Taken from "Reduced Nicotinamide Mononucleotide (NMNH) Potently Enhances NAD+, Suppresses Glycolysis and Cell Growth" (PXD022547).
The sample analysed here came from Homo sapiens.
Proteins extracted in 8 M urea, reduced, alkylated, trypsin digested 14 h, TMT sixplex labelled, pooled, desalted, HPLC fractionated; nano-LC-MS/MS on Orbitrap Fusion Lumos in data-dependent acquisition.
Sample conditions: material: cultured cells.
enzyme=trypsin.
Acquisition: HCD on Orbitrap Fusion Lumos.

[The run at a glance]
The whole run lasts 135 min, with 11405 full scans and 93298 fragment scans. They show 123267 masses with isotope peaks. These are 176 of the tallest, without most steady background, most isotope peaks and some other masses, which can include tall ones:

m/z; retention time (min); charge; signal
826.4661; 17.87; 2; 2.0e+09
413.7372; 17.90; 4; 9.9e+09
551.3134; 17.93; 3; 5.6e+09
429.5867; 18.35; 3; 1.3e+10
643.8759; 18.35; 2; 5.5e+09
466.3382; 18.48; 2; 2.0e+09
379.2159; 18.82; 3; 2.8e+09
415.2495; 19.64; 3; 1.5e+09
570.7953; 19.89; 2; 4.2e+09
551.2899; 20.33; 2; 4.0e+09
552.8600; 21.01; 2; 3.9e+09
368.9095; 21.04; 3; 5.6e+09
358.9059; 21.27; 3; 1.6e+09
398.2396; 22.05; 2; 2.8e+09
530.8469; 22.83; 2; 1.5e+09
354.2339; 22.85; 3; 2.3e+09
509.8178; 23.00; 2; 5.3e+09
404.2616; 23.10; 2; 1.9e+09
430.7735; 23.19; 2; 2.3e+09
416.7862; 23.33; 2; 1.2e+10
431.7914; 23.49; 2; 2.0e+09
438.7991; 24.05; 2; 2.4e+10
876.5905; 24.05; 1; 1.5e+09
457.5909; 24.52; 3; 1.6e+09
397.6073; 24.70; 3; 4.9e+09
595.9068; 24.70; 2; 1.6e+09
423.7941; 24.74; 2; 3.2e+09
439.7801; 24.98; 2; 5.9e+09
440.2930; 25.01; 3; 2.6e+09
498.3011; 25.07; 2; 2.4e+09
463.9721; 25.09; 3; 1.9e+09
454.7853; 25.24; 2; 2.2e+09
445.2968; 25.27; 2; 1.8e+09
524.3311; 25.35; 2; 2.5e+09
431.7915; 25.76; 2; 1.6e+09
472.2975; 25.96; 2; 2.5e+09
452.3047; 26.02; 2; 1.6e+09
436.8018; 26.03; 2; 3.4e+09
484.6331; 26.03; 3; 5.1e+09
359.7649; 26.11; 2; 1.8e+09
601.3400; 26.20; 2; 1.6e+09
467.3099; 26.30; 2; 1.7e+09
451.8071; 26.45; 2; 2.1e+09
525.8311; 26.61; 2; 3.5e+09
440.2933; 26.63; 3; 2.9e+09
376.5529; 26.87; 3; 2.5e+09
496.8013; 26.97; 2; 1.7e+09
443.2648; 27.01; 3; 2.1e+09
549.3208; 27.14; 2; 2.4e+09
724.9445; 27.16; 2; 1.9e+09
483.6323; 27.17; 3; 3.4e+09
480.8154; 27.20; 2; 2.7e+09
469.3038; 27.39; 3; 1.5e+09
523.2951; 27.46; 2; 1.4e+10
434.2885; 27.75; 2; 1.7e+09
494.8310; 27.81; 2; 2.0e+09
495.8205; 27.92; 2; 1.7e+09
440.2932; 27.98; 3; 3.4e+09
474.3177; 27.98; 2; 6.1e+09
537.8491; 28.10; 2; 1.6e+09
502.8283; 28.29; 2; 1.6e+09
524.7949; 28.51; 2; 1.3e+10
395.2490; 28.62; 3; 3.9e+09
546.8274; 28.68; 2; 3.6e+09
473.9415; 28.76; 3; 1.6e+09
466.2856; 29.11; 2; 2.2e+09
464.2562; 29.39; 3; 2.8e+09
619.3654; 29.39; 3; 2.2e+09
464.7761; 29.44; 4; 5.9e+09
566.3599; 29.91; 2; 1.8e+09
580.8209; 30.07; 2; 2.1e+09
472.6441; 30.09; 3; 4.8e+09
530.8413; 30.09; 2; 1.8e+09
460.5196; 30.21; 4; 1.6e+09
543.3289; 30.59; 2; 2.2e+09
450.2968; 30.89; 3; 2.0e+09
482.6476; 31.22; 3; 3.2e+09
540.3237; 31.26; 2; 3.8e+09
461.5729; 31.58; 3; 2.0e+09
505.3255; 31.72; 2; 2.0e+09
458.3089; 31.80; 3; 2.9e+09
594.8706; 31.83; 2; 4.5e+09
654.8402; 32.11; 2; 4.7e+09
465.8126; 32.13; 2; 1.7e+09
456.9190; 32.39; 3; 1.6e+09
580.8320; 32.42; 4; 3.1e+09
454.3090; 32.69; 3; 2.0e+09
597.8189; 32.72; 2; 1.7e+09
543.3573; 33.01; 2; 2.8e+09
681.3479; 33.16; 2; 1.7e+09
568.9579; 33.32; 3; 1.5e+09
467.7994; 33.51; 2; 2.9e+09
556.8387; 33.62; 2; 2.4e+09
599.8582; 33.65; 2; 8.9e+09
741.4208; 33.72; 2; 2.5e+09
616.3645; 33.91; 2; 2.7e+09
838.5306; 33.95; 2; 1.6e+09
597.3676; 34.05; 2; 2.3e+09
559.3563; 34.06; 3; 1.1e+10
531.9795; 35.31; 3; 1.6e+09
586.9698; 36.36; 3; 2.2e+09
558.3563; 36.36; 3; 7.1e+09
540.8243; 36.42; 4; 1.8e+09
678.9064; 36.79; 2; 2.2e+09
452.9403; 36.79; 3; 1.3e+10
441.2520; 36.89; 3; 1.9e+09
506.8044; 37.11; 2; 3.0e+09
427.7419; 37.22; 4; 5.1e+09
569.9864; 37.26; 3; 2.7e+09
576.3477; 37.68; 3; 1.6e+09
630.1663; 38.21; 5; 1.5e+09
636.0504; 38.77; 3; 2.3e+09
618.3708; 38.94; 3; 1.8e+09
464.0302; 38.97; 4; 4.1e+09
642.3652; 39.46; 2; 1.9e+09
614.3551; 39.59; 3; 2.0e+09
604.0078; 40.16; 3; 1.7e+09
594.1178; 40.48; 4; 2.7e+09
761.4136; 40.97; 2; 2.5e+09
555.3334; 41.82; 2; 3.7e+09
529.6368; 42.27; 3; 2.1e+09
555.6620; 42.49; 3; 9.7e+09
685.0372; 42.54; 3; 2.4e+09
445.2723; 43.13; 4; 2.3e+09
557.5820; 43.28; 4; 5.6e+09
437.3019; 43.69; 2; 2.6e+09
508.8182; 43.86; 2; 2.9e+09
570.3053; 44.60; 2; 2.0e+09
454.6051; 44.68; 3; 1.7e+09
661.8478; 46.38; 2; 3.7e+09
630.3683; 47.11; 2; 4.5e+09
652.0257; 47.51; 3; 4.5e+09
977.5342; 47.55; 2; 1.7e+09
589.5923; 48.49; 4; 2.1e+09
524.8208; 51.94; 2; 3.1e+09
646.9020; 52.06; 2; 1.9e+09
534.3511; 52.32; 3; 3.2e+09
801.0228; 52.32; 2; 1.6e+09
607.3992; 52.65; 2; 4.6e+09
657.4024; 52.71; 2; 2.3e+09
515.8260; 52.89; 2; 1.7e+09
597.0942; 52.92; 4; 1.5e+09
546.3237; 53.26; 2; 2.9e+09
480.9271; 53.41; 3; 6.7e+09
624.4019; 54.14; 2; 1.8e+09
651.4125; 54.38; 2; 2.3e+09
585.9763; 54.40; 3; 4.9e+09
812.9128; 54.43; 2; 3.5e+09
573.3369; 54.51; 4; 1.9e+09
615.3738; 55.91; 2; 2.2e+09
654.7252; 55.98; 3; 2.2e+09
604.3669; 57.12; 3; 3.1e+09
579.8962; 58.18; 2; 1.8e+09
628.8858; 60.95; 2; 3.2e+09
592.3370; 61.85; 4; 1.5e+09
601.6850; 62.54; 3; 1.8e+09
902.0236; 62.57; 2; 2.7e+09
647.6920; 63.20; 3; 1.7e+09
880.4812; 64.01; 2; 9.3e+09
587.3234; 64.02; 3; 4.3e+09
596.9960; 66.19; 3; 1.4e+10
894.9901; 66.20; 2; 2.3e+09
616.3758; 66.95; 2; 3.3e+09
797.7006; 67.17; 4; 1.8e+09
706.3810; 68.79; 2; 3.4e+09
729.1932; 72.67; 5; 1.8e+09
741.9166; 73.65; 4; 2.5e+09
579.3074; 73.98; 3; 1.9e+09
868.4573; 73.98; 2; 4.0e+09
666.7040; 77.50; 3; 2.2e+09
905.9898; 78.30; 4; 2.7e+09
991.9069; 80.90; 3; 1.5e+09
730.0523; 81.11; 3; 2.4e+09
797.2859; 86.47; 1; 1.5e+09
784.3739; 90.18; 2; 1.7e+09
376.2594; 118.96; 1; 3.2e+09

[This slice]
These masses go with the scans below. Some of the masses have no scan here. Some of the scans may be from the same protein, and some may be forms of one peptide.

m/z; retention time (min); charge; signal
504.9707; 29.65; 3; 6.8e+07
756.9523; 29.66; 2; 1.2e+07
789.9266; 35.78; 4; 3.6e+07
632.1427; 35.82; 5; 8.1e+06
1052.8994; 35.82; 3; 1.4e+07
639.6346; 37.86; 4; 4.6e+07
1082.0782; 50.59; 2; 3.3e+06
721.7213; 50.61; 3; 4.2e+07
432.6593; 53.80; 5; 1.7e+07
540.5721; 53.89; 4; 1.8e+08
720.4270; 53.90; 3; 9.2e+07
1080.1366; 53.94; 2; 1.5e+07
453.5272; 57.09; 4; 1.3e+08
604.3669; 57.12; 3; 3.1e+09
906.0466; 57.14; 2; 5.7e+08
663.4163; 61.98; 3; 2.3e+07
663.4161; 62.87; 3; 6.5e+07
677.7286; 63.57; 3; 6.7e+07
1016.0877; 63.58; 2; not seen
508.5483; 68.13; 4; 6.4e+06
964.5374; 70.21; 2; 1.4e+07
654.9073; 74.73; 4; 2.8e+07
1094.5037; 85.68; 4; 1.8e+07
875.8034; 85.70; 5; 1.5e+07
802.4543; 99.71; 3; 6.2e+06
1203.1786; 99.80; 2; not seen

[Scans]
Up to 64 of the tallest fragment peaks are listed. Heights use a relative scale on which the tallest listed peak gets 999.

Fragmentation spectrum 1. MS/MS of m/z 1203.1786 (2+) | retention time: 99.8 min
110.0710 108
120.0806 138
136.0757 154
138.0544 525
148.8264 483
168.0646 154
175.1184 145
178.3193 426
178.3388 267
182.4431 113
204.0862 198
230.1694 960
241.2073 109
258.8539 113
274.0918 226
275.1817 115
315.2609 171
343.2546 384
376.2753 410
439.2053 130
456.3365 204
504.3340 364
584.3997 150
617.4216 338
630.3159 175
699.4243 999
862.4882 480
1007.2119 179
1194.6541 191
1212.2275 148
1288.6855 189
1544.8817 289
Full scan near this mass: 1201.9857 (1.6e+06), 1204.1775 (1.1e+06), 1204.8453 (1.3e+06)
Fragment matches: y_1+ +K(tmt) 376.2753; y_2+ +Q 504.3340; y_3+ +L 617.4216; b_1+ +(tmt)-L 343.2546; b_2+ +L 456.3365; b_3+ +Q 584.3997; b_4+ +D 699.4243; b_5+ +Y 862.4882; b_9+ 1288.6855; a_1+ 315.2609; precursor-NH3++ 1194.6541; Imm-Y 136.0757; intact tag 230.1694
Potential peptides: {"(tmt)-LLQDYPITDVC(cam)QILQK(tmt)": 0.99}
Source protein: TBC1 domain family member 13 (TBC1D13, Q9NVG8)

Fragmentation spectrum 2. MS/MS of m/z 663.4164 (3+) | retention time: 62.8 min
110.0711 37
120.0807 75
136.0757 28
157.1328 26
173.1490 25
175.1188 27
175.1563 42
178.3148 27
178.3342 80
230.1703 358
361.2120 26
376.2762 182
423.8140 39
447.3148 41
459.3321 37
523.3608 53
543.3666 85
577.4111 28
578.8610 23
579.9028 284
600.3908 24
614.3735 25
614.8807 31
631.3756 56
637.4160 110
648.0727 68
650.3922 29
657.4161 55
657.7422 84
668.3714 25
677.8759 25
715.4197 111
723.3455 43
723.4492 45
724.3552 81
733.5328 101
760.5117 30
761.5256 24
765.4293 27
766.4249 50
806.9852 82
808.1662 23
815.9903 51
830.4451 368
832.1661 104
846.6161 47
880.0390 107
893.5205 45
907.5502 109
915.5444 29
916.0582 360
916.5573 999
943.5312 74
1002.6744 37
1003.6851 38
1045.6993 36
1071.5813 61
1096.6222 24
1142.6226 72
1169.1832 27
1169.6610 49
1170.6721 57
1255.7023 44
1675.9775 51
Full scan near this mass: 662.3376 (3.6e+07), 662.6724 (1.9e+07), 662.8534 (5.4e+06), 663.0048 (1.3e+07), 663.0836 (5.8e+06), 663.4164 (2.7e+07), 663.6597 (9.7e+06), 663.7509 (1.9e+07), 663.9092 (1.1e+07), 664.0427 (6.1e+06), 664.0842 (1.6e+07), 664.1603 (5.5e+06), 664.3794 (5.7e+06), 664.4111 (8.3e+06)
Fragment matches: y_1+ +K(tmt) 376.2762; y_2+ +K(tmt) 733.5328; y_3+ +I 846.6161; y_3++ 423.8140; y_4++ +A 459.3321; y_5+ +Q 1045.6993; y_5++ 523.3608; y_6++ +L 579.9028; y_7++ +D 637.4160; y_9++ +GD 723.4492; b_2+ +(tmt)-LK(lac) 543.3666; b_3+ +G 600.3908; b_4+ +D 715.4197; b_5+ +D 830.4451; b_6+ +L 943.5312; b_7+ +Q 1071.5813; b_8+ +A 1142.6226; b_9+ +I 1255.7023; b_10++ +K(tmt) 806.9852; precursor-H2O+++ 657.4161; precursor-NH3+++ 657.7422; intact tag 230.1703
Potential peptides: {"(tmt)-LK(lac)GDDLQAIK(tmt)K(tmt)": 0.75}
Source protein: Heterogeneous nuclear ribonucleoproteins C1/C2 (HNRNPC, P07910), if the peptide is right

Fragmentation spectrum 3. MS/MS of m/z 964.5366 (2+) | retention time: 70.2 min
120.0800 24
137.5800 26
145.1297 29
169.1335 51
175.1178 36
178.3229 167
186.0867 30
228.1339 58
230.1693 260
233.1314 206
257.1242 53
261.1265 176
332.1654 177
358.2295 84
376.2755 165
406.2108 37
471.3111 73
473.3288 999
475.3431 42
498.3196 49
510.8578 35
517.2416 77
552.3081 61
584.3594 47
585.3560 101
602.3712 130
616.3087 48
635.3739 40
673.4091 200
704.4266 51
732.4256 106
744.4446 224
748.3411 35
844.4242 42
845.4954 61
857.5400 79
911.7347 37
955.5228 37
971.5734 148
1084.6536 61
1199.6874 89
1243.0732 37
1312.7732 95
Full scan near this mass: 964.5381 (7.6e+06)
Fragment matches: y_1+ +K(tmt) 376.2755; y_2+ +P 473.3288; y_3+ +E 602.3712; y_4+ +A 673.4091; y_5+ +A 744.4446; y_7+ +NL 971.5734; y_8+ +I 1084.6536; y_9+ +D 1199.6874; y_10+ +L 1312.7732; b_2+ +M(ox)I 261.1265; b_3+ +A 332.1654; b_5+ +GQ 517.2416; b_6+ +V 616.3087; b_8+ +LD 844.4242; y_3-H2O+ 584.3594; a_2+ 233.1314; int(GQ) 186.0867; int(QV) 228.1339; int(AGQ) 257.1242; intact tag 230.1693
Potential peptides: {"M(ox)IAGQVLDINLAAEPK(tmt)": 0.99}
Source protein: Heterogeneous nuclear ribonucleoproteins C1/C2 (HNRNPC, P07910)

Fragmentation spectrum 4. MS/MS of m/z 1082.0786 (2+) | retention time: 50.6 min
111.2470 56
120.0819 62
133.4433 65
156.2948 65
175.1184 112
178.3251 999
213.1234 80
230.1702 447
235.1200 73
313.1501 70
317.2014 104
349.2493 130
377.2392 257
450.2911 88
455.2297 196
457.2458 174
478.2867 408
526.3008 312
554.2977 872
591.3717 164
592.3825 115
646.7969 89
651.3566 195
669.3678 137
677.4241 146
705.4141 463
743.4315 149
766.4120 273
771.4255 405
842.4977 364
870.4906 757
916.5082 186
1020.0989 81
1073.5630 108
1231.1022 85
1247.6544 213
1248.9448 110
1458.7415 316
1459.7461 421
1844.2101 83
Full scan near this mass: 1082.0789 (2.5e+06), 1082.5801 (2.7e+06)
Fragment matches: y_1+ +R 175.1184; y_4+ +HIE 554.2977; y_5+ +P 651.3566; y_11+ 1247.6544; y_13+ +PN 1458.7415; b_1+ +(tmt)-F 377.2392; b_2+ +T 478.2867; b_3+ +L 591.3717; b_4+ +N 705.4141; b_6+ +PN 916.5082; a_2+ 450.2911; precursor-NH3++ 1073.5630; int(NPT) 313.1501; Imm-F 120.0819; intact tag 230.1702; y_13+ isotope 1459.7461
Potential peptides: {"(tmt)-FTLNPNPTGVQNPHIER": 0.99}
Source protein: Dual specificity mitogen-activated protein kinase kinase 4 (MAP2K4, P45985)

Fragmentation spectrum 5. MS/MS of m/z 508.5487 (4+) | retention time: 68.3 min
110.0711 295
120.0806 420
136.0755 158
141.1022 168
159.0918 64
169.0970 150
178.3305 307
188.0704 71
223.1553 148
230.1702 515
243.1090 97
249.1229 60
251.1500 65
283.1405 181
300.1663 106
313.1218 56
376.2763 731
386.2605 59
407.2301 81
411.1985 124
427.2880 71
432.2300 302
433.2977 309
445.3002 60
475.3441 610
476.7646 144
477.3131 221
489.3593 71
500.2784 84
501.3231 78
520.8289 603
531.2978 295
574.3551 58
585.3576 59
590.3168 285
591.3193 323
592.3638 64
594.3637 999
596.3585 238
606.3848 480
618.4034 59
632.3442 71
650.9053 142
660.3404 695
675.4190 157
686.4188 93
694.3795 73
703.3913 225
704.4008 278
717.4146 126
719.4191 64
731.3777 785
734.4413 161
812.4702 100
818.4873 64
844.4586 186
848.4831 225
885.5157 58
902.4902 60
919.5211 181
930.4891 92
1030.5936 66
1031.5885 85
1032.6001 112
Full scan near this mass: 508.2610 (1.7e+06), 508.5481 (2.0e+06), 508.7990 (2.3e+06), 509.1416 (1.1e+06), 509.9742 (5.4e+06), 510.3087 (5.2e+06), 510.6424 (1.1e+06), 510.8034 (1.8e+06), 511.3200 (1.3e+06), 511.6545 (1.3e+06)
Fragment matches: y_1+ +K(tmt) 376.2763; y_2+ +G 433.2977; y_3+ +Y 596.3585; y_4++ +K(tmt) 477.3131; y_5++ +S 520.8289; y_6++ +F 594.3637; y_7++ +I 650.9053; y_8++ +A 686.4188; b_2+ +(tmt)-SD 432.2300; b_3+ +V 531.2978; b_4+ +E 660.3404; b_5+ +A 731.3777; b_6+ +I 844.4586; y_6-H2O++ 585.3576; a_4+ 632.3442; int(SK(tmt)-H2O) 427.2880; int(SK(tmt)) 445.3002; int(FSK(tmt)-H2O) 574.3551; int(FSK(tmt)) 592.3638; Imm-F 120.0806; Imm-Y 136.0755; intact tag 230.1702
Potential peptides: {"(tmt)-SDVEAIFSK(tmt)YGK(tmt)": 0.99}
Source protein: Heterogeneous nuclear ribonucleoproteins C1/C2 (HNRNPC, P07910) (or a close relative)

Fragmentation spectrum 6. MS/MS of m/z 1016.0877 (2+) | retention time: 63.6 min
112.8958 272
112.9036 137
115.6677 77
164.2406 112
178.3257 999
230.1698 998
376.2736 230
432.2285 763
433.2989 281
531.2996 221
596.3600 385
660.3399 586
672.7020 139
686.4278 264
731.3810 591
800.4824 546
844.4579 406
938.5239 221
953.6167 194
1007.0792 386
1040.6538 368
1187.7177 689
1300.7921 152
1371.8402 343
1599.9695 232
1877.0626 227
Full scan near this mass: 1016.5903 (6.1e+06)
Same neutral mass as scan 5, at another charge, but 5 min earlier. The peaks in common include scan 5's b_3+, b_4+, b_5+, b_6+, y_1+, y_2+, y_3+ and y_8++.
Fragment matches: y_1+ +K(tmt) 376.2736; y_2+ +G 433.2989; y_3+ +Y 596.3600; y_4+ +K(tmt) 953.6167; y_5+ +S 1040.6538; y_6+ +F 1187.7177; y_7+ +I 1300.7921; y_8+ +A 1371.8402; y_8++ 686.4278; y_10+ +VE 1599.9695; y_10++ 800.4824; b_2+ +(tmt)-SD 432.2285; b_3+ +V 531.2996; b_4+ +E 660.3399; b_5+ +A 731.3810; b_6+ +I 844.4579; precursor-H2O++ 1007.0792; intact tag 230.1698
Potential peptides: {"(tmt)-SDVEAIFSK(tmt)YGK(tmt)": 0.99}
Source protein: Heterogeneous nuclear ribonucleoproteins C1/C2 (HNRNPC, P07910) (or a close relative)

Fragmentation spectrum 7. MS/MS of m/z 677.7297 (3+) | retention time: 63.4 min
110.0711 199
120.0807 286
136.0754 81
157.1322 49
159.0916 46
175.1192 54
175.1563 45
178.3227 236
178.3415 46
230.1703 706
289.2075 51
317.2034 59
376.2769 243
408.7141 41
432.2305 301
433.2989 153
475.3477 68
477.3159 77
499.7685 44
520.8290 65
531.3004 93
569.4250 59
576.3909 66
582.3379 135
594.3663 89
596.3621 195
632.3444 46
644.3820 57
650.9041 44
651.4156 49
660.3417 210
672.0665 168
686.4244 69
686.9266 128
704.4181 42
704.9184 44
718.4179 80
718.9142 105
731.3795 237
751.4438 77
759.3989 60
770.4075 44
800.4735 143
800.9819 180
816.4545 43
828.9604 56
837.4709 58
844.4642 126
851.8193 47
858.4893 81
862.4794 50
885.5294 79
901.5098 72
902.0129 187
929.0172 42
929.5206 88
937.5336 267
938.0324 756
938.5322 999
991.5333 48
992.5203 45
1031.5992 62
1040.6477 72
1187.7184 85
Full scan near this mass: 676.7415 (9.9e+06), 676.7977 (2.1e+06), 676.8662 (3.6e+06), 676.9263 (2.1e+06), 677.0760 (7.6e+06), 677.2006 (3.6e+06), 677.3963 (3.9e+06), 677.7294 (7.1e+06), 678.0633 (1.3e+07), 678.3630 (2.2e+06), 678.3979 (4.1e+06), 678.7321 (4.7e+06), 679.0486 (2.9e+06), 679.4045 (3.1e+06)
Same neutral mass as scan 5, at another charge, but 5 min earlier. Shared peaks include scan 5's y_1+, y_2+, y_3+, y_4++, y_5++, y_6++, y_7++ and y_8++.
Fragment matches: y_1+ +K(tmt) 376.2769; y_2+ +G 433.2989; y_3+ +Y 596.3621; y_4++ +K(tmt) 477.3159; y_5+ +S 1040.6477; y_5++ 520.8290; y_6+ +F 1187.7184; y_6++ 594.3663; y_7++ +I 650.9041; y_8++ +A 686.4244; y_10++ +VE 800.4735; b_1+ +(tmt)-S 317.2034; b_2+ +D 432.2305; b_3+ +V 531.3004; b_4+ +E 660.3417; b_5+ +A 731.3795; b_6+ +I 844.4642; b_7+ +F 991.5333; b_9++ +SK(tmt) 718.4179; a_1+ 289.2075; a_4+ 632.3444; Imm-F 120.0807; Imm-Y 136.0754; intact tag 230.1703; b_9++ isotope 718.9142; y_10++ isotope 800.9819
Potential peptides: {"(tmt)-SDVEAIFSK(tmt)YGK(tmt)": 0.99}
Source protein: Heterogeneous nuclear ribonucleoproteins C1/C2 (HNRNPC, P07910) (or a close relative)

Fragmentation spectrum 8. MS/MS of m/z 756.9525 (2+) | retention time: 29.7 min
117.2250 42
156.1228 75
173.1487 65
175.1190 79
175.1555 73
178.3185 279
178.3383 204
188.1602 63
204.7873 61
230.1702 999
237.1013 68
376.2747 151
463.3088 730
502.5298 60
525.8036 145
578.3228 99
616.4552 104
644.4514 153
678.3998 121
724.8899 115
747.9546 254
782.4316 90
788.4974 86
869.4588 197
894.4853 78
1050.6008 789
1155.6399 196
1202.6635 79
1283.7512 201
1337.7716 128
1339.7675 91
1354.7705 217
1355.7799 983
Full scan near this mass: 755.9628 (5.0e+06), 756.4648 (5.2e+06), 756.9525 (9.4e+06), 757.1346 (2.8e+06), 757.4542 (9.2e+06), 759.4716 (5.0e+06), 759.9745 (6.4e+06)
Fragment matches: y_1+ +K(tmt) 376.2747; y_2+ +S 463.3088; y_5+ +GFN(deam) 782.4316; y_6+ +S 869.4588; b_2+ +(tmt)-GK(tmt) 644.4514; b_4+ +SG 788.4974; b_6+ +FN(deam) 1050.6008; b_6++ 525.8036; a_2+ 616.4552; precursor-H2O++ 747.9546; intact tag 230.1702
Potential peptides: {"(tmt)-GK(tmt)SGFN(deam)SK(tmt)": 0.99}
Source protein: Heterogeneous nuclear ribonucleoproteins C1/C2 (HNRNPC, P07910) (or a close relative)

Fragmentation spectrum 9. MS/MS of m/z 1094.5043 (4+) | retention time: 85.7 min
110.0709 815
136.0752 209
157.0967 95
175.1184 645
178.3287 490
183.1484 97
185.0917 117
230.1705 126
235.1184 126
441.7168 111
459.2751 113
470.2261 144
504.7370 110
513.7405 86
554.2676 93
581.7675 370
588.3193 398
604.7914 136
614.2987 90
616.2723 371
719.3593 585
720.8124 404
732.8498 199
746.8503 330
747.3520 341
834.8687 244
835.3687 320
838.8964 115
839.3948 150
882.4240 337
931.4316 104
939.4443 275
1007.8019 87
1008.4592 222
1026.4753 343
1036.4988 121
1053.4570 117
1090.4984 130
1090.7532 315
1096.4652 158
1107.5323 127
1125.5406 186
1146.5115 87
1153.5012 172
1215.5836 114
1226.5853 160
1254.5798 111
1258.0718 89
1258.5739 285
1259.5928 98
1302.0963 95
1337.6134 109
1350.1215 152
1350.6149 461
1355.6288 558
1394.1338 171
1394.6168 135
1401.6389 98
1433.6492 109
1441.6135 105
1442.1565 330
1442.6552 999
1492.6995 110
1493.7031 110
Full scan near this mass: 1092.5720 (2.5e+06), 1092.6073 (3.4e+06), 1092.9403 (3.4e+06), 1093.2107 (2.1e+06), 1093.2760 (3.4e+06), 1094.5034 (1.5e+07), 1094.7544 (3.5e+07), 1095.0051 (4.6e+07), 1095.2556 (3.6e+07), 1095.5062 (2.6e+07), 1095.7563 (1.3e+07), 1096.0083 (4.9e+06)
Fragment matches: y_1+ +R 175.1184; y_4+ +YYD 616.2723; y_8++ 581.7675; y_10++ +YD 720.8124; y_12++ +LD 834.8687; y_17++ 1096.4652; y_20++ +PLL 1258.0718; y_22++ +PS 1350.1215; y_24++ +PS 1442.1565; b_3+ +(tmt)-SAA 459.2751; b_4+ +E 588.3193; b_5+ +M 719.3593; b_6+ +Y 882.4240; b_7+ +G 939.4443; b_8+ +S 1026.4753; b_9+ +V 1125.5406; b_10+ +T 1226.5853; b_11+ +E 1355.6288; b_12+ +H 1492.6995; b_12++ 746.8503; b_14++ +PS 838.8964; b_31+++ 1215.5836; y_24-NH3++ 1433.6492; b_8-H2O+ 1008.4592; b_9-H2O+ 1107.5323; b_11-H2O+ 1337.6134; int(PS-CO) 157.0967; int(PS) 185.0917; int(HP) 235.1184; Imm-H 110.0709; Imm-Y 136.0752; intact tag 230.1705; b_12++ isotope 747.3520; y_12++ isotope 835.3687; b_14++ isotope 839.3948; y_22++ isotope 1350.6149; y_24++ isotope 1442.6552; b_12+ isotope 1493.7031
Potential peptides: {"(tmt)-SAAEMYGSVTEHPSPSPLLSSSFDLDYDFQRDYYDR": 0.99}
Source protein: Heterogeneous nuclear ribonucleoproteins C1/C2 (HNRNPC, P07910)

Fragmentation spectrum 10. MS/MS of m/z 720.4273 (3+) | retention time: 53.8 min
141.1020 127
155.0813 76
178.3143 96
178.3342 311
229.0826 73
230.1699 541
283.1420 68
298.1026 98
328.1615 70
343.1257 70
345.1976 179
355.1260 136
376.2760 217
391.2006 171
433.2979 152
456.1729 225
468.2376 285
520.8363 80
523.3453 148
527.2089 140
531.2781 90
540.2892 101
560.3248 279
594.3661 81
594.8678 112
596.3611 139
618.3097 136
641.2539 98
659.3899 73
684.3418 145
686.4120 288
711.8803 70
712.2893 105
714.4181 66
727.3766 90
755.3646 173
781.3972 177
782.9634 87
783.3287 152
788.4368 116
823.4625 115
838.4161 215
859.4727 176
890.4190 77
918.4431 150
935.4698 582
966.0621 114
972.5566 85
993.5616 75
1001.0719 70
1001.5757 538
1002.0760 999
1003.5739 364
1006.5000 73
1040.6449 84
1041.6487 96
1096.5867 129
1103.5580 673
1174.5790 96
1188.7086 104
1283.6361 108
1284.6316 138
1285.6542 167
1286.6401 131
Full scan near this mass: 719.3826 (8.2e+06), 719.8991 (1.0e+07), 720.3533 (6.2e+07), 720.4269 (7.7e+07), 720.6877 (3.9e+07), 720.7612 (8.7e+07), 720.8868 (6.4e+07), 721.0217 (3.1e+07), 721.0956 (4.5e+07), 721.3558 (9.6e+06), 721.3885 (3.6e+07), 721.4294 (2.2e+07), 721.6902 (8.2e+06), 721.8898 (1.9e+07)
Relative to scan 7, this peptide measures about 128.09 Da heavier. Recurring here: scan 7's y_1+, y_2+, y_3+, y_5+ and y_6++. Moved by the same mass: scan 7's b_2+ to 560.3248 (b_3+ here), b_3+ to 659.3899 (b_4+ here), b_4+ to 788.4368 (b_5+ here), b_5+ to 859.4727 (b_6+ here), b_6+ to 972.5566 (b_7+ here).
Fragment matches: y_1+ +K(tmt) 376.2760; y_2+ +G 433.2979; y_3+ +Y 596.3611; y_5+ +SK(tmt) 1040.6449; y_6++ +F 594.3661; b_3+ +K(tmt)SD 560.3248; b_4+ +V 659.3899; b_5+ +E 788.4368; b_6+ +A 859.4727; b_7+ +I 972.5566; precursor-H2O+++ 714.4181; intact tag 230.1699; y_6++ isotope 594.8678; y_5+ isotope 1041.6487
Potential peptides: {"K(tmt)SDVEAIFSK(tmt)YGK(tmt)": 0.95}
Source protein: Heterogeneous nuclear ribonucleoproteins C1/C2 (HNRNPC, P07910) (or a close relative)

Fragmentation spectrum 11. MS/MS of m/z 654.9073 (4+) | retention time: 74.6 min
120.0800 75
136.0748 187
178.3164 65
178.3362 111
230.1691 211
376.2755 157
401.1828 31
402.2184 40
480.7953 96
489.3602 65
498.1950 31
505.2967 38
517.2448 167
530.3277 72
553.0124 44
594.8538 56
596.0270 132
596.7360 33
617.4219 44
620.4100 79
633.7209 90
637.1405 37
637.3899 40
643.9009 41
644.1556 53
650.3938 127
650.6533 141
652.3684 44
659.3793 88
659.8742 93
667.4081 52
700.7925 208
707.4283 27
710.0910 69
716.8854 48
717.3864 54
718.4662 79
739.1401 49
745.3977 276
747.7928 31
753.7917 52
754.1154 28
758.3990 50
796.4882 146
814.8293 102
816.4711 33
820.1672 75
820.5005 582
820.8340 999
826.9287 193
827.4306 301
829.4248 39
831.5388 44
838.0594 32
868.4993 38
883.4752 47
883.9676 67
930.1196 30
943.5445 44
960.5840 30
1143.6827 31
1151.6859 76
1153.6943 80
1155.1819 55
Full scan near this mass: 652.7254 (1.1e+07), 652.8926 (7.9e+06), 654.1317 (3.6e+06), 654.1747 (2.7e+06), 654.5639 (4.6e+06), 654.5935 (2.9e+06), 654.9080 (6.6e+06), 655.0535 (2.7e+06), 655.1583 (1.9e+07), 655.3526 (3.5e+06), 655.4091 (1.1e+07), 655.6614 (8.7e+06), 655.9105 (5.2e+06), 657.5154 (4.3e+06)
Fragment matches: y_1+ +K(tmt) 376.2755; y_2+ +I 489.3602; y_3+ +Q 617.4219; y_4+ +T 718.4662; y_6+ +EL 960.5840; y_6++ 480.7953; y_8++ +K(tmt)K(tmt) 838.0594; y_9+++ +I 596.7360; y_10++ +A 930.1196; y_10+++ 620.4100; y_12+++ +LQ 700.7925; y_13+++ +D 739.1401; b_2+ +(tmt)-GD 402.2184; b_3+ +D 517.2448; b_6+ +LQA 829.4248; b_8++ +IK(tmt) 650.3938; b_9+++ +K(tmt) 553.0124; b_10+++ +E 596.0270; b_11+++ +L 633.7209; b_12+++ +T 667.4081; b_13+++ +Q 710.0910; b_14+++ +I 747.7928; b_9-NH3++ 820.5005; precursor-NH3++++ 650.6533; intact tag 230.1691
Potential peptides: {"(tmt)-GDDLQAIK(tmt)K(tmt)ELTQIK(tmt)": 0.99}
Source protein: Heterogeneous nuclear ribonucleoproteins C1/C2 (HNRNPC, P07910)

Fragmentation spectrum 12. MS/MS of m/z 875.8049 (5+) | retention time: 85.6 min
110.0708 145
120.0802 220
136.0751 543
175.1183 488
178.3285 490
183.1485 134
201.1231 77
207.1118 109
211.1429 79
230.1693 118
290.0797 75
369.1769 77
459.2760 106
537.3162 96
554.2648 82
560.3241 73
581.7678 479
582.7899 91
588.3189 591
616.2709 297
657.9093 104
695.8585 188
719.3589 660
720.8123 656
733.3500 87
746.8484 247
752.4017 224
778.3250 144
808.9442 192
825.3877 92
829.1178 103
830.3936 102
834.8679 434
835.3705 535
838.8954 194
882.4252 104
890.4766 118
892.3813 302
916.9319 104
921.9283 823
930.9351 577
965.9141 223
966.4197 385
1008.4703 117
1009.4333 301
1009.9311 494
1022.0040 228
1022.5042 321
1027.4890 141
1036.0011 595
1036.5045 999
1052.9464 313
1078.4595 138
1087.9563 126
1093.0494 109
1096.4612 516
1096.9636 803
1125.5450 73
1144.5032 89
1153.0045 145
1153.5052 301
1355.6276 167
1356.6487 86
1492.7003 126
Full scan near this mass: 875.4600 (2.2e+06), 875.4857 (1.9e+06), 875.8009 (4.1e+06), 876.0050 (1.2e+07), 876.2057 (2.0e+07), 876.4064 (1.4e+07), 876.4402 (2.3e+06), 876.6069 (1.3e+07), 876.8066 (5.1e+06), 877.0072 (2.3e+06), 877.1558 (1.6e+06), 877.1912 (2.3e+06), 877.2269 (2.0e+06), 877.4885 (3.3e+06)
The same neutral mass as scan 9, in a different charge state and at about the same time. The peaks in common include scan 9's b_12++, b_14++, y_1+, y_4+, y_8++, y_10++, y_12++ and y_17++.
Fragment matches: y_1+ +R 175.1183; y_4+ +YYD 616.2709; y_8++ 581.7678; y_10++ +YD 720.8123; y_11++ +D 778.3250; y_12++ +L 834.8679; y_13++ +D 892.3813; y_14++ +F 965.9141; y_15++ +S 1009.4333; y_16++ +S 1052.9464; y_17++ +S 1096.4612; y_18++ +L 1153.0045; b_3+ +(tmt)-SAA 459.2760; b_4+ +E 588.3189; b_5+ +M 719.3589; b_6+ +Y 882.4252; b_9+ +GSV 1125.5450; b_11+ +TE 1355.6276; b_12+ +H 1492.7003; b_12++ 746.8484; b_14++ +PS 838.8954; b_16++ +PS 930.9351; b_18++ +PL 1036.0011; y_17-NH3++ 1087.9563; b_8-H2O+ 1008.4703; b_16-H2O++ 921.9283; a_4+ 560.3241; int(PL-CO) 183.1485; int(VT) 201.1231; int(PL) 211.1429; int(PSPS) 369.1769; Imm-H 110.0708; Imm-F 120.0802; Imm-Y 136.0751; intact tag 230.1693; y_12++ isotope 835.3705; y_14++ isotope 966.4197; y_15++ isotope 1009.9311; b_18++ isotope 1036.5045; y_17++ isotope 1096.9636; y_18++ isotope 1153.5052
Potential peptides: {"(tmt)-SAAEMYGSVTEHPSPSPLLSSSFDLDYDFQRDYYDR": 0.99}
Source protein: Heterogeneous nuclear ribonucleoproteins C1/C2 (HNRNPC, P07910)

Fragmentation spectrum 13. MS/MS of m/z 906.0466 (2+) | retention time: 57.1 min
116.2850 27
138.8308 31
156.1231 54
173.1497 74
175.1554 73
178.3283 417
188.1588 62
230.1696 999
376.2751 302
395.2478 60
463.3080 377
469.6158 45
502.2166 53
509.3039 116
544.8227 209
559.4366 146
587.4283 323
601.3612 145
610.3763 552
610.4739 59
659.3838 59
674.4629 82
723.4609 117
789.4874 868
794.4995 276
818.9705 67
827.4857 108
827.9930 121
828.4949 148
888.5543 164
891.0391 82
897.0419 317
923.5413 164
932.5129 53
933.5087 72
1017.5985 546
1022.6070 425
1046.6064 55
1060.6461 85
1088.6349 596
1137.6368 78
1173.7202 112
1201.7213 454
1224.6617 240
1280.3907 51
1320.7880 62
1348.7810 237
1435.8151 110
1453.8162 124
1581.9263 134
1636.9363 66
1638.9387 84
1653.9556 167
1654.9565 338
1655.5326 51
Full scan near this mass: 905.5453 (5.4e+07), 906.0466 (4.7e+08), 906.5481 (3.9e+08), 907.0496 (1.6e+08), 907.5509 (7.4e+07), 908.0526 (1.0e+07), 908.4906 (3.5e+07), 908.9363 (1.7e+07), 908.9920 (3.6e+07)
Fragment matches: y_1+ +K(tmt) 376.2751; y_2+ +S 463.3080; y_3+ +F 610.3763; y_4+ +I 723.4609; y_5+ +A 794.4995; y_6+ +E 923.5413; y_7+ +V 1022.6070; y_8+ +D 1137.6368; y_9+ +S 1224.6617; b_1+ +(tmt)-K(tmt) 587.4283; b_2+ +S 674.4629; b_3+ +D 789.4874; b_4+ +V 888.5543; b_5+ +E 1017.5985; b_5++ 509.3039; b_6+ +A 1088.6349; b_6++ 544.8227; b_7+ +I 1201.7213; b_7++ 601.3612; b_8+ +F 1348.7810; b_9+ +S 1435.8151; a_1+ 559.4366; a_6+ 1060.6461; a_7+ 1173.7202; a_8+ 1320.7880; precursor-H2O++ 897.0419; intact tag 230.1696
Potential peptides: {"(tmt)-K(tmt)SDVEAIFSK(tmt)": 0.99}
Source protein: Heterogeneous nuclear ribonucleoproteins C1/C2 (HNRNPC, P07910) (or a close relative)

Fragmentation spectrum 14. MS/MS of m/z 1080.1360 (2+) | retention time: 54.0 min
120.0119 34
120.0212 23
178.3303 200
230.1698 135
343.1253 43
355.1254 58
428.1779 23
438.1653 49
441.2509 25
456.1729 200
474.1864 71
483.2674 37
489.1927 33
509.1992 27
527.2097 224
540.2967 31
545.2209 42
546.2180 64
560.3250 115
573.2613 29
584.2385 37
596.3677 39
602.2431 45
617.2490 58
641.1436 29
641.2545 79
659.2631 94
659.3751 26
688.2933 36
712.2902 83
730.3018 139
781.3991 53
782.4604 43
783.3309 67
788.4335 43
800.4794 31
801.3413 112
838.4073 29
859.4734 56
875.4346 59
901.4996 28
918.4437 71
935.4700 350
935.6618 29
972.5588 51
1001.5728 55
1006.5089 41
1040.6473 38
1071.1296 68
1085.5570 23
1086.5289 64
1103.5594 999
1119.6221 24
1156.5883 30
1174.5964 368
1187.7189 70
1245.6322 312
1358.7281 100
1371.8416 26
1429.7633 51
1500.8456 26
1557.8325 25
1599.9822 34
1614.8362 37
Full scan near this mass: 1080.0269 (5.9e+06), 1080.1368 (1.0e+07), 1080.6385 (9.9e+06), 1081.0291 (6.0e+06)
Fragment matches: y_3+ +YGK(tmt) 596.3677; y_5+ +SK(tmt) 1040.6473; y_6+ +F 1187.7189; y_8+ +AI 1371.8416; y_10++ +VE 800.4794; y_12++ +SD 901.4996; b_3+ +K(tmt)SD 560.3250; b_5+ +VE 788.4335; b_6+ +A 859.4734; b_7+ +I 972.5588; b_8+ +F 1119.6221; b_10++ +SK(tmt) 782.4604; precursor-H2O++ 1071.1296; intact tag 230.1698
Potential peptides: {"K(tmt)SDVEAIFSK(tmt)YGK(tmt)": 0.45, "(tmt)-KSDVEAIFSK(tmt)YGK(tmt)": 0.35}
Too few site-determining ions to place the modification firmly.
Source protein: Heterogeneous nuclear ribonucleoproteins C1/C2 (HNRNPC, P07910) (or a close relative), if the peptide is right

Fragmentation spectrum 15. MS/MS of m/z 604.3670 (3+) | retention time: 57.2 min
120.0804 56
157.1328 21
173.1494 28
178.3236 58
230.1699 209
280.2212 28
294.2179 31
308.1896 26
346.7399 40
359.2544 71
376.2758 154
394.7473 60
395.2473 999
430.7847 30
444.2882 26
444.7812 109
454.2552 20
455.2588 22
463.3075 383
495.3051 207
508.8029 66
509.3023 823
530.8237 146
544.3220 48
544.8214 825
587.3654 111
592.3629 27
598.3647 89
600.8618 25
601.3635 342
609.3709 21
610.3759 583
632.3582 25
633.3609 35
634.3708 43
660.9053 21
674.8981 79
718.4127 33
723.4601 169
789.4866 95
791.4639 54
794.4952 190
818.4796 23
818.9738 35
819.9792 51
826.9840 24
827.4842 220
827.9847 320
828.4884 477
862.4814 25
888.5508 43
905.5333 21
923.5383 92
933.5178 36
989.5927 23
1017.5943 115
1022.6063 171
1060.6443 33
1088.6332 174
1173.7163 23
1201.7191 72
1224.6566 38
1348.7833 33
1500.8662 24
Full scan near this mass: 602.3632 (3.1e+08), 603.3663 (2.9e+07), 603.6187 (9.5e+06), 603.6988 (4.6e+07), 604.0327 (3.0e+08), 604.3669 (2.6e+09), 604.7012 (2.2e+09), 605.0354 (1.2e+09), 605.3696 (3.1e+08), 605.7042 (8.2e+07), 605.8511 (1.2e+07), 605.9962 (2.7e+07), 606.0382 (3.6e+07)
The same neutral mass as scan 13, at another charge and at about the same time. The peaks in common include scan 13's y_1+, y_2+, y_3+, y_4+, y_5+, y_6+, y_7+ and y_9+.
Fragment matches: y_1+ +K(tmt) 376.2758; y_2+ +S 463.3075; y_3+ +F 610.3759; y_4+ +I 723.4601; y_5+ +A 794.4952; y_6+ +E 923.5383; y_7+ +V 1022.6063; y_9+ +SD 1224.6566; b_1++ +(tmt)-K(tmt) 294.2179; b_3+ +SD 789.4866; b_3++ 395.2473; b_4+ +V 888.5508; b_4++ 444.7812; b_5+ +E 1017.5943; b_5++ 509.3023; b_6+ +A 1088.6332; b_6++ 544.8214; b_7+ +I 1201.7191; b_7++ 601.3635; b_8+ +F 1348.7833; b_8++ 674.8981; b_9++ +S 718.4127; y_3-H2O+ 592.3629; y_6-H2O+ 905.5333; a_6+ 1060.6443; a_7+ 1173.7163; precursor-H2O+++ 598.3647; Imm-F 120.0804; intact tag 230.1699
Potential peptides: {"(tmt)-K(tmt)SDVEAIFSK(tmt)": 0.99}
Source protein: Heterogeneous nuclear ribonucleoproteins C1/C2 (HNRNPC, P07910) (or a close relative)

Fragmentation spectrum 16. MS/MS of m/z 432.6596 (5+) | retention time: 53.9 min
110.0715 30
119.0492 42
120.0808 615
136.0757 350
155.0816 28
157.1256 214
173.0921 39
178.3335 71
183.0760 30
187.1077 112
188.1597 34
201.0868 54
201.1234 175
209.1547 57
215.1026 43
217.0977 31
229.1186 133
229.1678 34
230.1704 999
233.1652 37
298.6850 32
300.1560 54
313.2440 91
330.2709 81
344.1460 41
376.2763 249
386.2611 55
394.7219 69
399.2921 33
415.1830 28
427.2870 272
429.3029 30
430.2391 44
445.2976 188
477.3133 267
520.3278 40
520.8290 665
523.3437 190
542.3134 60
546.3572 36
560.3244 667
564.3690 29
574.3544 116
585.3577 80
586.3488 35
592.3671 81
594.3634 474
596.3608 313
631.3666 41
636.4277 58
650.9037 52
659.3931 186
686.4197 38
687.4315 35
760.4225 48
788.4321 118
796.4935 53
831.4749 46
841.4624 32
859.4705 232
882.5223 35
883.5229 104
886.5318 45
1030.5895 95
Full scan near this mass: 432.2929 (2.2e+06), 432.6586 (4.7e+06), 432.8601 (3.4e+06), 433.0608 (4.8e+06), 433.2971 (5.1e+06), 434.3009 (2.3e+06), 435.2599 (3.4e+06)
Same neutral mass as scan 10, at another charge and at about the same time. The peaks in common include scan 10's b_3+, b_4+, b_5+, b_6+, y_1+, y_3+ and y_6++.
Fragment matches: y_1+ +K(tmt) 376.2763; y_3+ +YG 596.3608; y_3++ 298.6850; y_4++ +K(tmt) 477.3133; y_5++ +S 520.8290; y_6++ +F 594.3634; y_7++ +I 650.9037; y_8++ +A 686.4197; b_2+ +K(tmt)S 445.2976; b_3+ +D 560.3244; b_4+ +V 659.3931; b_5+ +E 788.4321; b_5++ 394.7219; b_6+ +A 859.4705; b_6++ 430.2391; y_6-H2O++ 585.3577; b_2-H2O+ 427.2870; b_3-H2O+ 542.3134; b_6-H2O+ 841.4624; a_1+ 330.2709; a_6+ 831.4749; int(EA-CO) 173.0921; int(EA-H2O) 183.0760; int(DV-CO) 187.1077; int(EA) 201.0868; int(VE-CO) 201.1234; int(DV) 215.1026; int(VE) 229.1186; int(VEA) 300.1560; int(DVE) 344.1460; int(DVEA) 415.1830; int(FSK(tmt)-H2O) 574.3544; int(FSK(tmt)) 592.3671; Imm-F 120.0808; Imm-Y 136.0757; intact tag 230.1704
Potential peptides: {"K(tmt)SDVEAIFSK(tmt)YGK(tmt)": 0.98}
Source protein: Heterogeneous nuclear ribonucleoproteins C1/C2 (HNRNPC, P07910) (or a close relative)

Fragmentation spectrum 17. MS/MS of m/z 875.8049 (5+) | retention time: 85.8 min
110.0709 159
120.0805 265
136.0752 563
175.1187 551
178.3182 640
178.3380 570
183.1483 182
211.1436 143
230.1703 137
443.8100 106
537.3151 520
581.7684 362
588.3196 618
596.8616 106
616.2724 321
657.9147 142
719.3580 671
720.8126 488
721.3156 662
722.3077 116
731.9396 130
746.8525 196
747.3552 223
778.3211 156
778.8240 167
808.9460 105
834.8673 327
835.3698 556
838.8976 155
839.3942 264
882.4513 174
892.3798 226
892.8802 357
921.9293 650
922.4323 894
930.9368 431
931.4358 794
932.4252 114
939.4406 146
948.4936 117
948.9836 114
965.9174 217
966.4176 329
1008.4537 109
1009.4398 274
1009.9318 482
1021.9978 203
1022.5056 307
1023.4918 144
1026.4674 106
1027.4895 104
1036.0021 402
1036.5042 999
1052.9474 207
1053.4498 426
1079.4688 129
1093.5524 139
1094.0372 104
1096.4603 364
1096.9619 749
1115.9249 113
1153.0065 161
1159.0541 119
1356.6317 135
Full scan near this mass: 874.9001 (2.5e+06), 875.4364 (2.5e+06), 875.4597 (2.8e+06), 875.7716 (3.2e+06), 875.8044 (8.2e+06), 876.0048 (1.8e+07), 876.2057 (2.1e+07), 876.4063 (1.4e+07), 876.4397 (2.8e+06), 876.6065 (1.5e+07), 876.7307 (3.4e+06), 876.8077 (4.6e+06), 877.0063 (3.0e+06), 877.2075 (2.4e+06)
The same precursor as scan 12 and at about the same time. Recurring here: scan 12's y_11++, y_12++, y_13++, y_14++, y_15++, y_16++, y_17++ and y_18++.
Fragment matches: y_1+ +R 175.1187; y_4+ +YYD 616.2724; y_8++ 581.7684; y_10++ +YD 720.8126; y_11++ +D 778.3211; y_12++ +L 834.8673; y_13++ +D 892.3798; y_14++ +F 965.9174; y_15++ +S 1009.4398; y_16++ +S 1052.9474; y_17++ +S 1096.4603; y_18++ +L 1153.0065; b_4+ 588.3196; b_5+ +M 719.3580; b_7+ +YG 939.4406; b_8+ +S 1026.4674; b_12++ 746.8525; b_14++ +PS 838.8976; b_16++ +PS 930.9368; b_18++ +PL 1036.0021; b_8-H2O+ 1008.4537; b_16-H2O++ 921.9293; int(PL-CO) 183.1483; int(PL) 211.1436; Imm-H 110.0709; Imm-F 120.0805; Imm-Y 136.0752; intact tag 230.1703; y_10++ isotope 721.3156; b_12++ isotope 747.3552; y_11++ isotope 778.8240; y_12++ isotope 835.3698; b_14++ isotope 839.3942; y_13++ isotope 892.8802; b_16-H2O++ isotope 922.4323; b_16++ isotope 931.4358; y_14++ isotope 966.4176; y_16++ isotope 1053.4498; y_17++ isotope 1096.9619
Potential peptides: {"(tmt)-SAAEMYGSVTEHPSPSPLLSSSFDLDYDFQRDYYDR": 0.99}
Source protein: Heterogeneous nuclear ribonucleoproteins C1/C2 (HNRNPC, P07910)

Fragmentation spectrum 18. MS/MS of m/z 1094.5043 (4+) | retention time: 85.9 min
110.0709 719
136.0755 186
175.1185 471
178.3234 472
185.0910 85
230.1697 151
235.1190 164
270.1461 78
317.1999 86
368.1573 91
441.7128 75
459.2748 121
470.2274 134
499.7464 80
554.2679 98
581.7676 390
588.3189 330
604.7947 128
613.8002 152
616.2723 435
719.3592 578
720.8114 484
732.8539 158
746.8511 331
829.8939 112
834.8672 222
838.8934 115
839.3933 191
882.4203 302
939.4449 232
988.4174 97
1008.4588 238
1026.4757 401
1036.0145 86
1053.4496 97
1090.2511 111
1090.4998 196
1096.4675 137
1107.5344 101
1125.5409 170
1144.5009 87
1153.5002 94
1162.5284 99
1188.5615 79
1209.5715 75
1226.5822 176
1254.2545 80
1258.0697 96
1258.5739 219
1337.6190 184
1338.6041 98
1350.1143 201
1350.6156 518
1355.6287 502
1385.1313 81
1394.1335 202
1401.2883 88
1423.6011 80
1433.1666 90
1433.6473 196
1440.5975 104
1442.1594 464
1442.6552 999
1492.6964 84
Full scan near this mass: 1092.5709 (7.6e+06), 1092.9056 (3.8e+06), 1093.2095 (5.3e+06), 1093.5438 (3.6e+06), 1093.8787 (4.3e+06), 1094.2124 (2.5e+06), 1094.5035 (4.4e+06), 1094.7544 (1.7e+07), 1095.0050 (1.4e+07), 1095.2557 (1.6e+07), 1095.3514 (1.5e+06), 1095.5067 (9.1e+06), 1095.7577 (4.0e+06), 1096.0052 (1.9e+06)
Same precursor as scan 9 and at about the same time. Recurring here: that scan's y_4+, y_8++, y_10++, y_12++, y_17++, y_20++, y_22++ and y_24++.
Fragment matches: y_1+ +R 175.1185; y_4+ +YYD 616.2723; y_8+ 1162.5284; y_8++ 581.7676; y_10++ +YD 720.8114; y_12++ +LD 834.8672; y_17++ 1096.4675; y_20++ +PLL 1258.0697; y_22++ +PS 1350.1143; y_24++ +PS 1442.1594; b_1+ +(tmt)-S 317.1999; b_3+ +AA 459.2748; b_4+ +E 588.3189; b_5+ +M 719.3592; b_6+ +Y 882.4203; b_7+ +G 939.4449; b_8+ +S 1026.4757; b_9+ +V 1125.5409; b_10+ +T 1226.5822; b_11+ +E 1355.6287; b_12+ +H 1492.6964; b_12++ 746.8511; b_14++ +PS 838.8934; b_18++ 1036.0145; y_10-NH3+ 1423.6011; y_23-NH3++ 1385.1313; y_24-H2O++ 1433.1666; y_24-NH3++ 1433.6473; b_8-H2O+ 1008.4588; b_9-H2O+ 1107.5344; b_11-H2O+ 1337.6190; b_14-H2O++ 829.8939; precursor-NH3++++ 1090.2511; int(PS) 185.0910; int(HP) 235.1190; int(TEH) 368.1573; Imm-H 110.0709; Imm-Y 136.0755; intact tag 230.1697; b_14++ isotope 839.3933; precursor-NH3++++ isotope 1090.4998; y_20++ isotope 1258.5739; y_22++ isotope 1350.6156; y_24++ isotope 1442.6552
Potential peptides: {"(tmt)-SAAEMYGSVTEHPSPSPLLSSSFDLDYDFQRDYYDR": 0.99}
Source protein: Heterogeneous nuclear ribonucleoproteins C1/C2 (HNRNPC, P07910)

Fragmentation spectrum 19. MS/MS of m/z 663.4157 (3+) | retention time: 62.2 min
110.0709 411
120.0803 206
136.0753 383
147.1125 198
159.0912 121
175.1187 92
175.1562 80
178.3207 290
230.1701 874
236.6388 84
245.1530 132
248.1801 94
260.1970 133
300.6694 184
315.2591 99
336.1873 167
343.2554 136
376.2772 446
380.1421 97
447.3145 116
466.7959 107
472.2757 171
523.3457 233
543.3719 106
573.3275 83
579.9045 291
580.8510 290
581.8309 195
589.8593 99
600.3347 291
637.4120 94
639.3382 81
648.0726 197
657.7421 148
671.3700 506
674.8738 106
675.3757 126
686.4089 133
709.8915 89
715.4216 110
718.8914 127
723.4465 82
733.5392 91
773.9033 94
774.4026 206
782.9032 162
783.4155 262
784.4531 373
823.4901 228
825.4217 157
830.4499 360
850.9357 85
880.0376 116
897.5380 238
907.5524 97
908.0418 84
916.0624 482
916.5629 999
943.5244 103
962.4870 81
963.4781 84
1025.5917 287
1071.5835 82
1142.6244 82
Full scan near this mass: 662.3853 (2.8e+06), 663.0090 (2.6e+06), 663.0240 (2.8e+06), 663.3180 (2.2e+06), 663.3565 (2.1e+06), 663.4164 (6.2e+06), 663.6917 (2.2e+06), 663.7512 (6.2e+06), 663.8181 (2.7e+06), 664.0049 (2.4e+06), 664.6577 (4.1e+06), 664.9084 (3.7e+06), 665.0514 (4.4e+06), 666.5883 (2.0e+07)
Fragment matches: y_1+ +K(tmt) 376.2772; y_2+ +K(tmt) 733.5392; y_6++ 579.9045; y_7++ +D 637.4120; y_9++ +GD 723.4465; y_10++ +K(lac) 823.4901; b_1+ +(tmt)-L 343.2554; b_2+ +K(lac) 543.3719; b_4+ +GD 715.4216; b_5+ +D 830.4499; b_6+ +L 943.5244; b_6++ 472.2757; b_7+ +Q 1071.5835; b_8+ +A 1142.6244; y_8-NH3++ 686.4089; a_1+ 315.2591; precursor-NH3+++ 657.7421; intact tag 230.1701
Potential peptides: {"(tmt)-LK(lac)GDDLQAIK(tmt)K(tmt)": 0.75}
Source protein: Heterogeneous nuclear ribonucleoproteins C1/C2 (HNRNPC, P07910), if the peptide is right

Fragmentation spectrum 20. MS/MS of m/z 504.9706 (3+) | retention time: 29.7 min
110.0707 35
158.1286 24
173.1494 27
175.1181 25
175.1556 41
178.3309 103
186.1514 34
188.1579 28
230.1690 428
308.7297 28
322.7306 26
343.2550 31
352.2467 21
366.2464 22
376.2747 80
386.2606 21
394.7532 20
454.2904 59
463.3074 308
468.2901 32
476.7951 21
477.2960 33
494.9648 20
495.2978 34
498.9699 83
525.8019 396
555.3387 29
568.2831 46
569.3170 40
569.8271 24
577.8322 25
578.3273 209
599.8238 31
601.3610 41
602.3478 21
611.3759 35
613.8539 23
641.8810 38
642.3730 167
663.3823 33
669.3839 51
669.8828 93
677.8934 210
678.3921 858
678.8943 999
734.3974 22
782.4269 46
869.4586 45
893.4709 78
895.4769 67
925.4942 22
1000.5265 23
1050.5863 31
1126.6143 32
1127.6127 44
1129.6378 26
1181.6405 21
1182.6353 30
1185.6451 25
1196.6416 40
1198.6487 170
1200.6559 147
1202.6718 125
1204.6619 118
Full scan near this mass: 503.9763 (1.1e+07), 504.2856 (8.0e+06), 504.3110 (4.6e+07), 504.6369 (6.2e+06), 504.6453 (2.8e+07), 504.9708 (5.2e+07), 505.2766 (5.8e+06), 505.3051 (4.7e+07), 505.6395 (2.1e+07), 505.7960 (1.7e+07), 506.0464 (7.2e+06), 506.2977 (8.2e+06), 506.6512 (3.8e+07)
Same neutral mass as scan 8, at another charge and at about the same time. The peaks in common include scan 8's b_6+, b_6++, y_1+, y_2+, y_5+ and y_6+.
Fragment matches: y_1+ +K(tmt) 376.2747; y_2+ +S 463.3074; y_3+ +N(deam) 578.3273; y_5+ +GF 782.4269; y_6+ +S 869.4586; y_7++ +K(tmt) 613.8539; b_2++ +(tmt)-GK(tmt) 322.7306; b_3++ +S 366.2464; b_4++ +G 394.7532; b_5++ +F 468.2901; b_6+ +N(deam) 1050.5863; b_6++ 525.8019; b_7++ +S 569.3170; precursor-H2O+++ 498.9699; intact tag 230.1690
Potential peptides: {"(tmt)-GK(tmt)SGFN(deam)SK(tmt)": 0.99}
Source protein: Heterogeneous nuclear ribonucleoproteins C1/C2 (HNRNPC, P07910) (or a close relative)

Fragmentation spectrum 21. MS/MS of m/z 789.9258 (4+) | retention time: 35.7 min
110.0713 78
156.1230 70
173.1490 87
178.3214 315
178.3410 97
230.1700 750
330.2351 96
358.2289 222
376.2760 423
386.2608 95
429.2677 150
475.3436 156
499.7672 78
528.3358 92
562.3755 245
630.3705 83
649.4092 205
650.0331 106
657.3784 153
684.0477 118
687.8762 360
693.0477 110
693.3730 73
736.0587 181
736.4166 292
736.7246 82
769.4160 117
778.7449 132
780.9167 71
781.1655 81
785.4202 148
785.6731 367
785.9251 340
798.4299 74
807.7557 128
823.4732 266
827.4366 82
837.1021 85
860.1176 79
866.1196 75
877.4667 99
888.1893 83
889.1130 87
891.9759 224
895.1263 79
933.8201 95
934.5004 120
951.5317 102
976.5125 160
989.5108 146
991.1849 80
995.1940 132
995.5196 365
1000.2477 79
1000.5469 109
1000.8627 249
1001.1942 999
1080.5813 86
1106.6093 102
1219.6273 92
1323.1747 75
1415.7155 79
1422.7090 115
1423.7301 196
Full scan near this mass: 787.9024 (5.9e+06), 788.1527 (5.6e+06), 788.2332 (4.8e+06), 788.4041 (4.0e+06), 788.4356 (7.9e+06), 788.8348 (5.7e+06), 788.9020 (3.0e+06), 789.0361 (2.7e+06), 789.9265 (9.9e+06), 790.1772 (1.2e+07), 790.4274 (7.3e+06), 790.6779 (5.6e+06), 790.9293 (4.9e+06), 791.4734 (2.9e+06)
Fragment matches: y_1+ +K(tmt) 376.2760; y_2+ +V 475.3436; y_3+ +S 562.3755; y_4+ +S 649.4092; y_6+ +SS 823.4732; y_7+ +Q 951.5317; y_8+ +E 1080.5813; y_12++ 891.9759; y_19+++ 933.8201; b_1+ +(tmt)-Q 358.2289; b_2+ +A 429.2677; b_3+ +V 528.3358; b_4+ +E 657.3784; b_7++ +MK(tmt)N 630.3705; b_8++ +D 687.8762; b_11+++ +K(tmt)SE 650.0331; b_12+++ +E 693.0477; b_13+++ +E 736.0587; b_14+++ +Q 778.7449; b_15+++ +S 807.7557; y_7-NH3+ 934.5004; a_1+ 330.2351; precursor-H2O++++ 785.4202; precursor-NH3++++ 785.6731; intact tag 230.1700; precursor-NH3++++ isotope 785.9251
Potential peptides: {"(tmt)-QAVEMK(tmt)NDK(tmt)SEEEQSSSSVK(tmt)": 0.99}
Source protein: Heterogeneous nuclear ribonucleoproteins C1/C2 (HNRNPC, P07910)

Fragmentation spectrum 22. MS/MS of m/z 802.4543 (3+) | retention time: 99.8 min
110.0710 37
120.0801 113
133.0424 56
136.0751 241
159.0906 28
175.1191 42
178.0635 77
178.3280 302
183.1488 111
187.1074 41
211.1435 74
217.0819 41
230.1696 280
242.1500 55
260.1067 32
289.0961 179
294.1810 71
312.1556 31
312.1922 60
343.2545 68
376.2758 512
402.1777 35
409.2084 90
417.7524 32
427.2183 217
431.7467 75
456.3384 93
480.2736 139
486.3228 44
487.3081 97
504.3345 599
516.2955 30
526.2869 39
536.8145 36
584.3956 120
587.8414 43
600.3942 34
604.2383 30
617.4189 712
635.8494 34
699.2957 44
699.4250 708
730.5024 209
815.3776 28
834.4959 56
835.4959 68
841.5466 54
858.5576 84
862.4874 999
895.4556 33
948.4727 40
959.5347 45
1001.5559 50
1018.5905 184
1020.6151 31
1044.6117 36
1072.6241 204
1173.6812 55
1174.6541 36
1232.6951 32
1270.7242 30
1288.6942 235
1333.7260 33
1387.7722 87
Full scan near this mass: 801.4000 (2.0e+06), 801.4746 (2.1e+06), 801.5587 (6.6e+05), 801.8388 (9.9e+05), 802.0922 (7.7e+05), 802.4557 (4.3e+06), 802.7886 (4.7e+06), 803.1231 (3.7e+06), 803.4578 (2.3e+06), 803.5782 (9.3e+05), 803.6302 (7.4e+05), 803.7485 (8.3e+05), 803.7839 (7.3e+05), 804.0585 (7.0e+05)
Same neutral mass as scan 1, at another charge and at about the same time. Shared peaks include scan 1's b_2+, b_3+, b_4+, b_5+, b_9+, y_1+, y_2+ and y_3+.
Fragment matches: y_1+ +K(tmt) 376.2758; y_2+ +Q 504.3345; y_3+ +L 617.4189; y_4+ +I 730.5024; y_5+ +Q 858.5576; y_6+ +C(cam) 1018.5905; y_8+ +DV 1232.6951; y_9+ +T 1333.7260; b_1+ +(tmt)-L 343.2545; b_2+ +L 456.3384; b_3+ +Q 584.3956; b_4+ +D 699.4250; b_5+ +Y 862.4874; b_6+ +P 959.5347; b_7+ +I 1072.6241; b_8+ +T 1173.6812; b_9+ +D 1288.6942; b_10+ +V 1387.7722; y_2-H2O+ 486.3228; y_2-NH3+ 487.3081; y_3-NH3+ 600.3942; y_6-NH3+ 1001.5559; a_5+ 834.4959; int(PI-CO) 183.1488; int(PI) 211.1435; int(TD) 217.0819; int(LQ) 242.1500; int(VC(cam)) 260.1067; int(C(cam)Q) 289.0961; int(PIT-H2O) 294.1810; int(PIT) 312.1922; int(C(cam)QI) 402.1777; int(PITD) 427.2183; int(PITDV) 526.2869; Imm-C(cam) 133.0424; Imm-Y 136.0751; intact tag 230.1696
Potential peptides: {"(tmt)-LLQDYPITDVC(cam)QILQK(tmt)": 0.99}
Source protein: TBC1 domain family member 13 (TBC1D13, Q9NVG8)

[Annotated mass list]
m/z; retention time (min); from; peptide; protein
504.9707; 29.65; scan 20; (tmt)-GK(tmt)SGFN(deam)SK(tmt); HNRNPC (or a close relative)
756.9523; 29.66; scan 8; (tmt)-GK(tmt)SGFN(deam)SK(tmt); HNRNPC (or a close relative)
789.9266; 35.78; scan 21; (tmt)-QAVEMK(tmt)NDK(tmt)SEEEQSSSSVK(tmt); HNRNPC
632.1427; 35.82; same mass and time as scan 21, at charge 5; (tmt)-QAVEMK(tmt)NDK(tmt)SEEEQSSSSVK(tmt); HNRNPC
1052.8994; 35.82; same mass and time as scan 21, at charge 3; (tmt)-QAVEMK(tmt)NDK(tmt)SEEEQSSSSVK(tmt); HNRNPC
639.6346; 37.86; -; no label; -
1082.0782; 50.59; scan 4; (tmt)-FTLNPNPTGVQNPHIER; MAP2K4
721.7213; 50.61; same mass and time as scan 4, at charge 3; (tmt)-FTLNPNPTGVQNPHIER; MAP2K4
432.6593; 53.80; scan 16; K(tmt)SDVEAIFSK(tmt)YGK(tmt); HNRNPC (or a close relative)
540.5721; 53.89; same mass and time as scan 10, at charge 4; K(tmt)SDVEAIFSK(tmt)YGK(tmt); HNRNPC (or a close relative)
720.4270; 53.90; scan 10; K(tmt)SDVEAIFSK(tmt)YGK(tmt); HNRNPC (or a close relative)
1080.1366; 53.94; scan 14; K(tmt)SDVEAIFSK(tmt)YGK(tmt) (only a guess); HNRNPC (or a close relative), if the peptide is right
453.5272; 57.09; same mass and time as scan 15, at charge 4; (tmt)-K(tmt)SDVEAIFSK(tmt); HNRNPC (or a close relative)
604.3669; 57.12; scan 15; (tmt)-K(tmt)SDVEAIFSK(tmt); HNRNPC (or a close relative)
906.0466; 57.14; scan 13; (tmt)-K(tmt)SDVEAIFSK(tmt); HNRNPC (or a close relative)
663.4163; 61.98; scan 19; (tmt)-LK(lac)GDDLQAIK(tmt)K(tmt) (uncertain); HNRNPC, if the peptide is right
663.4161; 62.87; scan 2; (tmt)-LK(lac)GDDLQAIK(tmt)K(tmt) (uncertain); HNRNPC, if the peptide is right
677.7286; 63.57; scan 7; (tmt)-SDVEAIFSK(tmt)YGK(tmt); HNRNPC (or a close relative)
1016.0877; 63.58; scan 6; (tmt)-SDVEAIFSK(tmt)YGK(tmt); HNRNPC (or a close relative)
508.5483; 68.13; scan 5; (tmt)-SDVEAIFSK(tmt)YGK(tmt); HNRNPC (or a close relative)
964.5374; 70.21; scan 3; M(ox)IAGQVLDINLAAEPK(tmt); HNRNPC
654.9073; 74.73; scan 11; (tmt)-GDDLQAIK(tmt)K(tmt)ELTQIK(tmt); HNRNPC
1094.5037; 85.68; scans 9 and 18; (tmt)-SAAEMYGSVTEHPSPSPLLSSSFDLDYDFQRDYYDR; HNRNPC
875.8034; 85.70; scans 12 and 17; (tmt)-SAAEMYGSVTEHPSPSPLLSSSFDLDYDFQRDYYDR; HNRNPC
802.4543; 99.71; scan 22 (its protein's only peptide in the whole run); (tmt)-LLQDYPITDVC(cam)QILQK(tmt); TBC1D13 (rests on one peptide)
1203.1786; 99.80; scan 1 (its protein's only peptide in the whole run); (tmt)-LLQDYPITDVC(cam)QILQK(tmt); TBC1D13 (rests on one peptide)

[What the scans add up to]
- Scans 3, 5, 6, 7, 8, 9, 10, 11, 12, 13, 15, 16, 17, 18, 20 and 21: 8 peptides of Heterogeneous nuclear ribonucleoproteins C1/C2 (HNRNPC, P07910). These scans cover residues 30-42, 74-89, 100-135, 169-176, 190-204 and 224-243 of its 306 residues. 4 of the peptides could also come from a close relative. Scans 2, 14 and 19 may belong here too.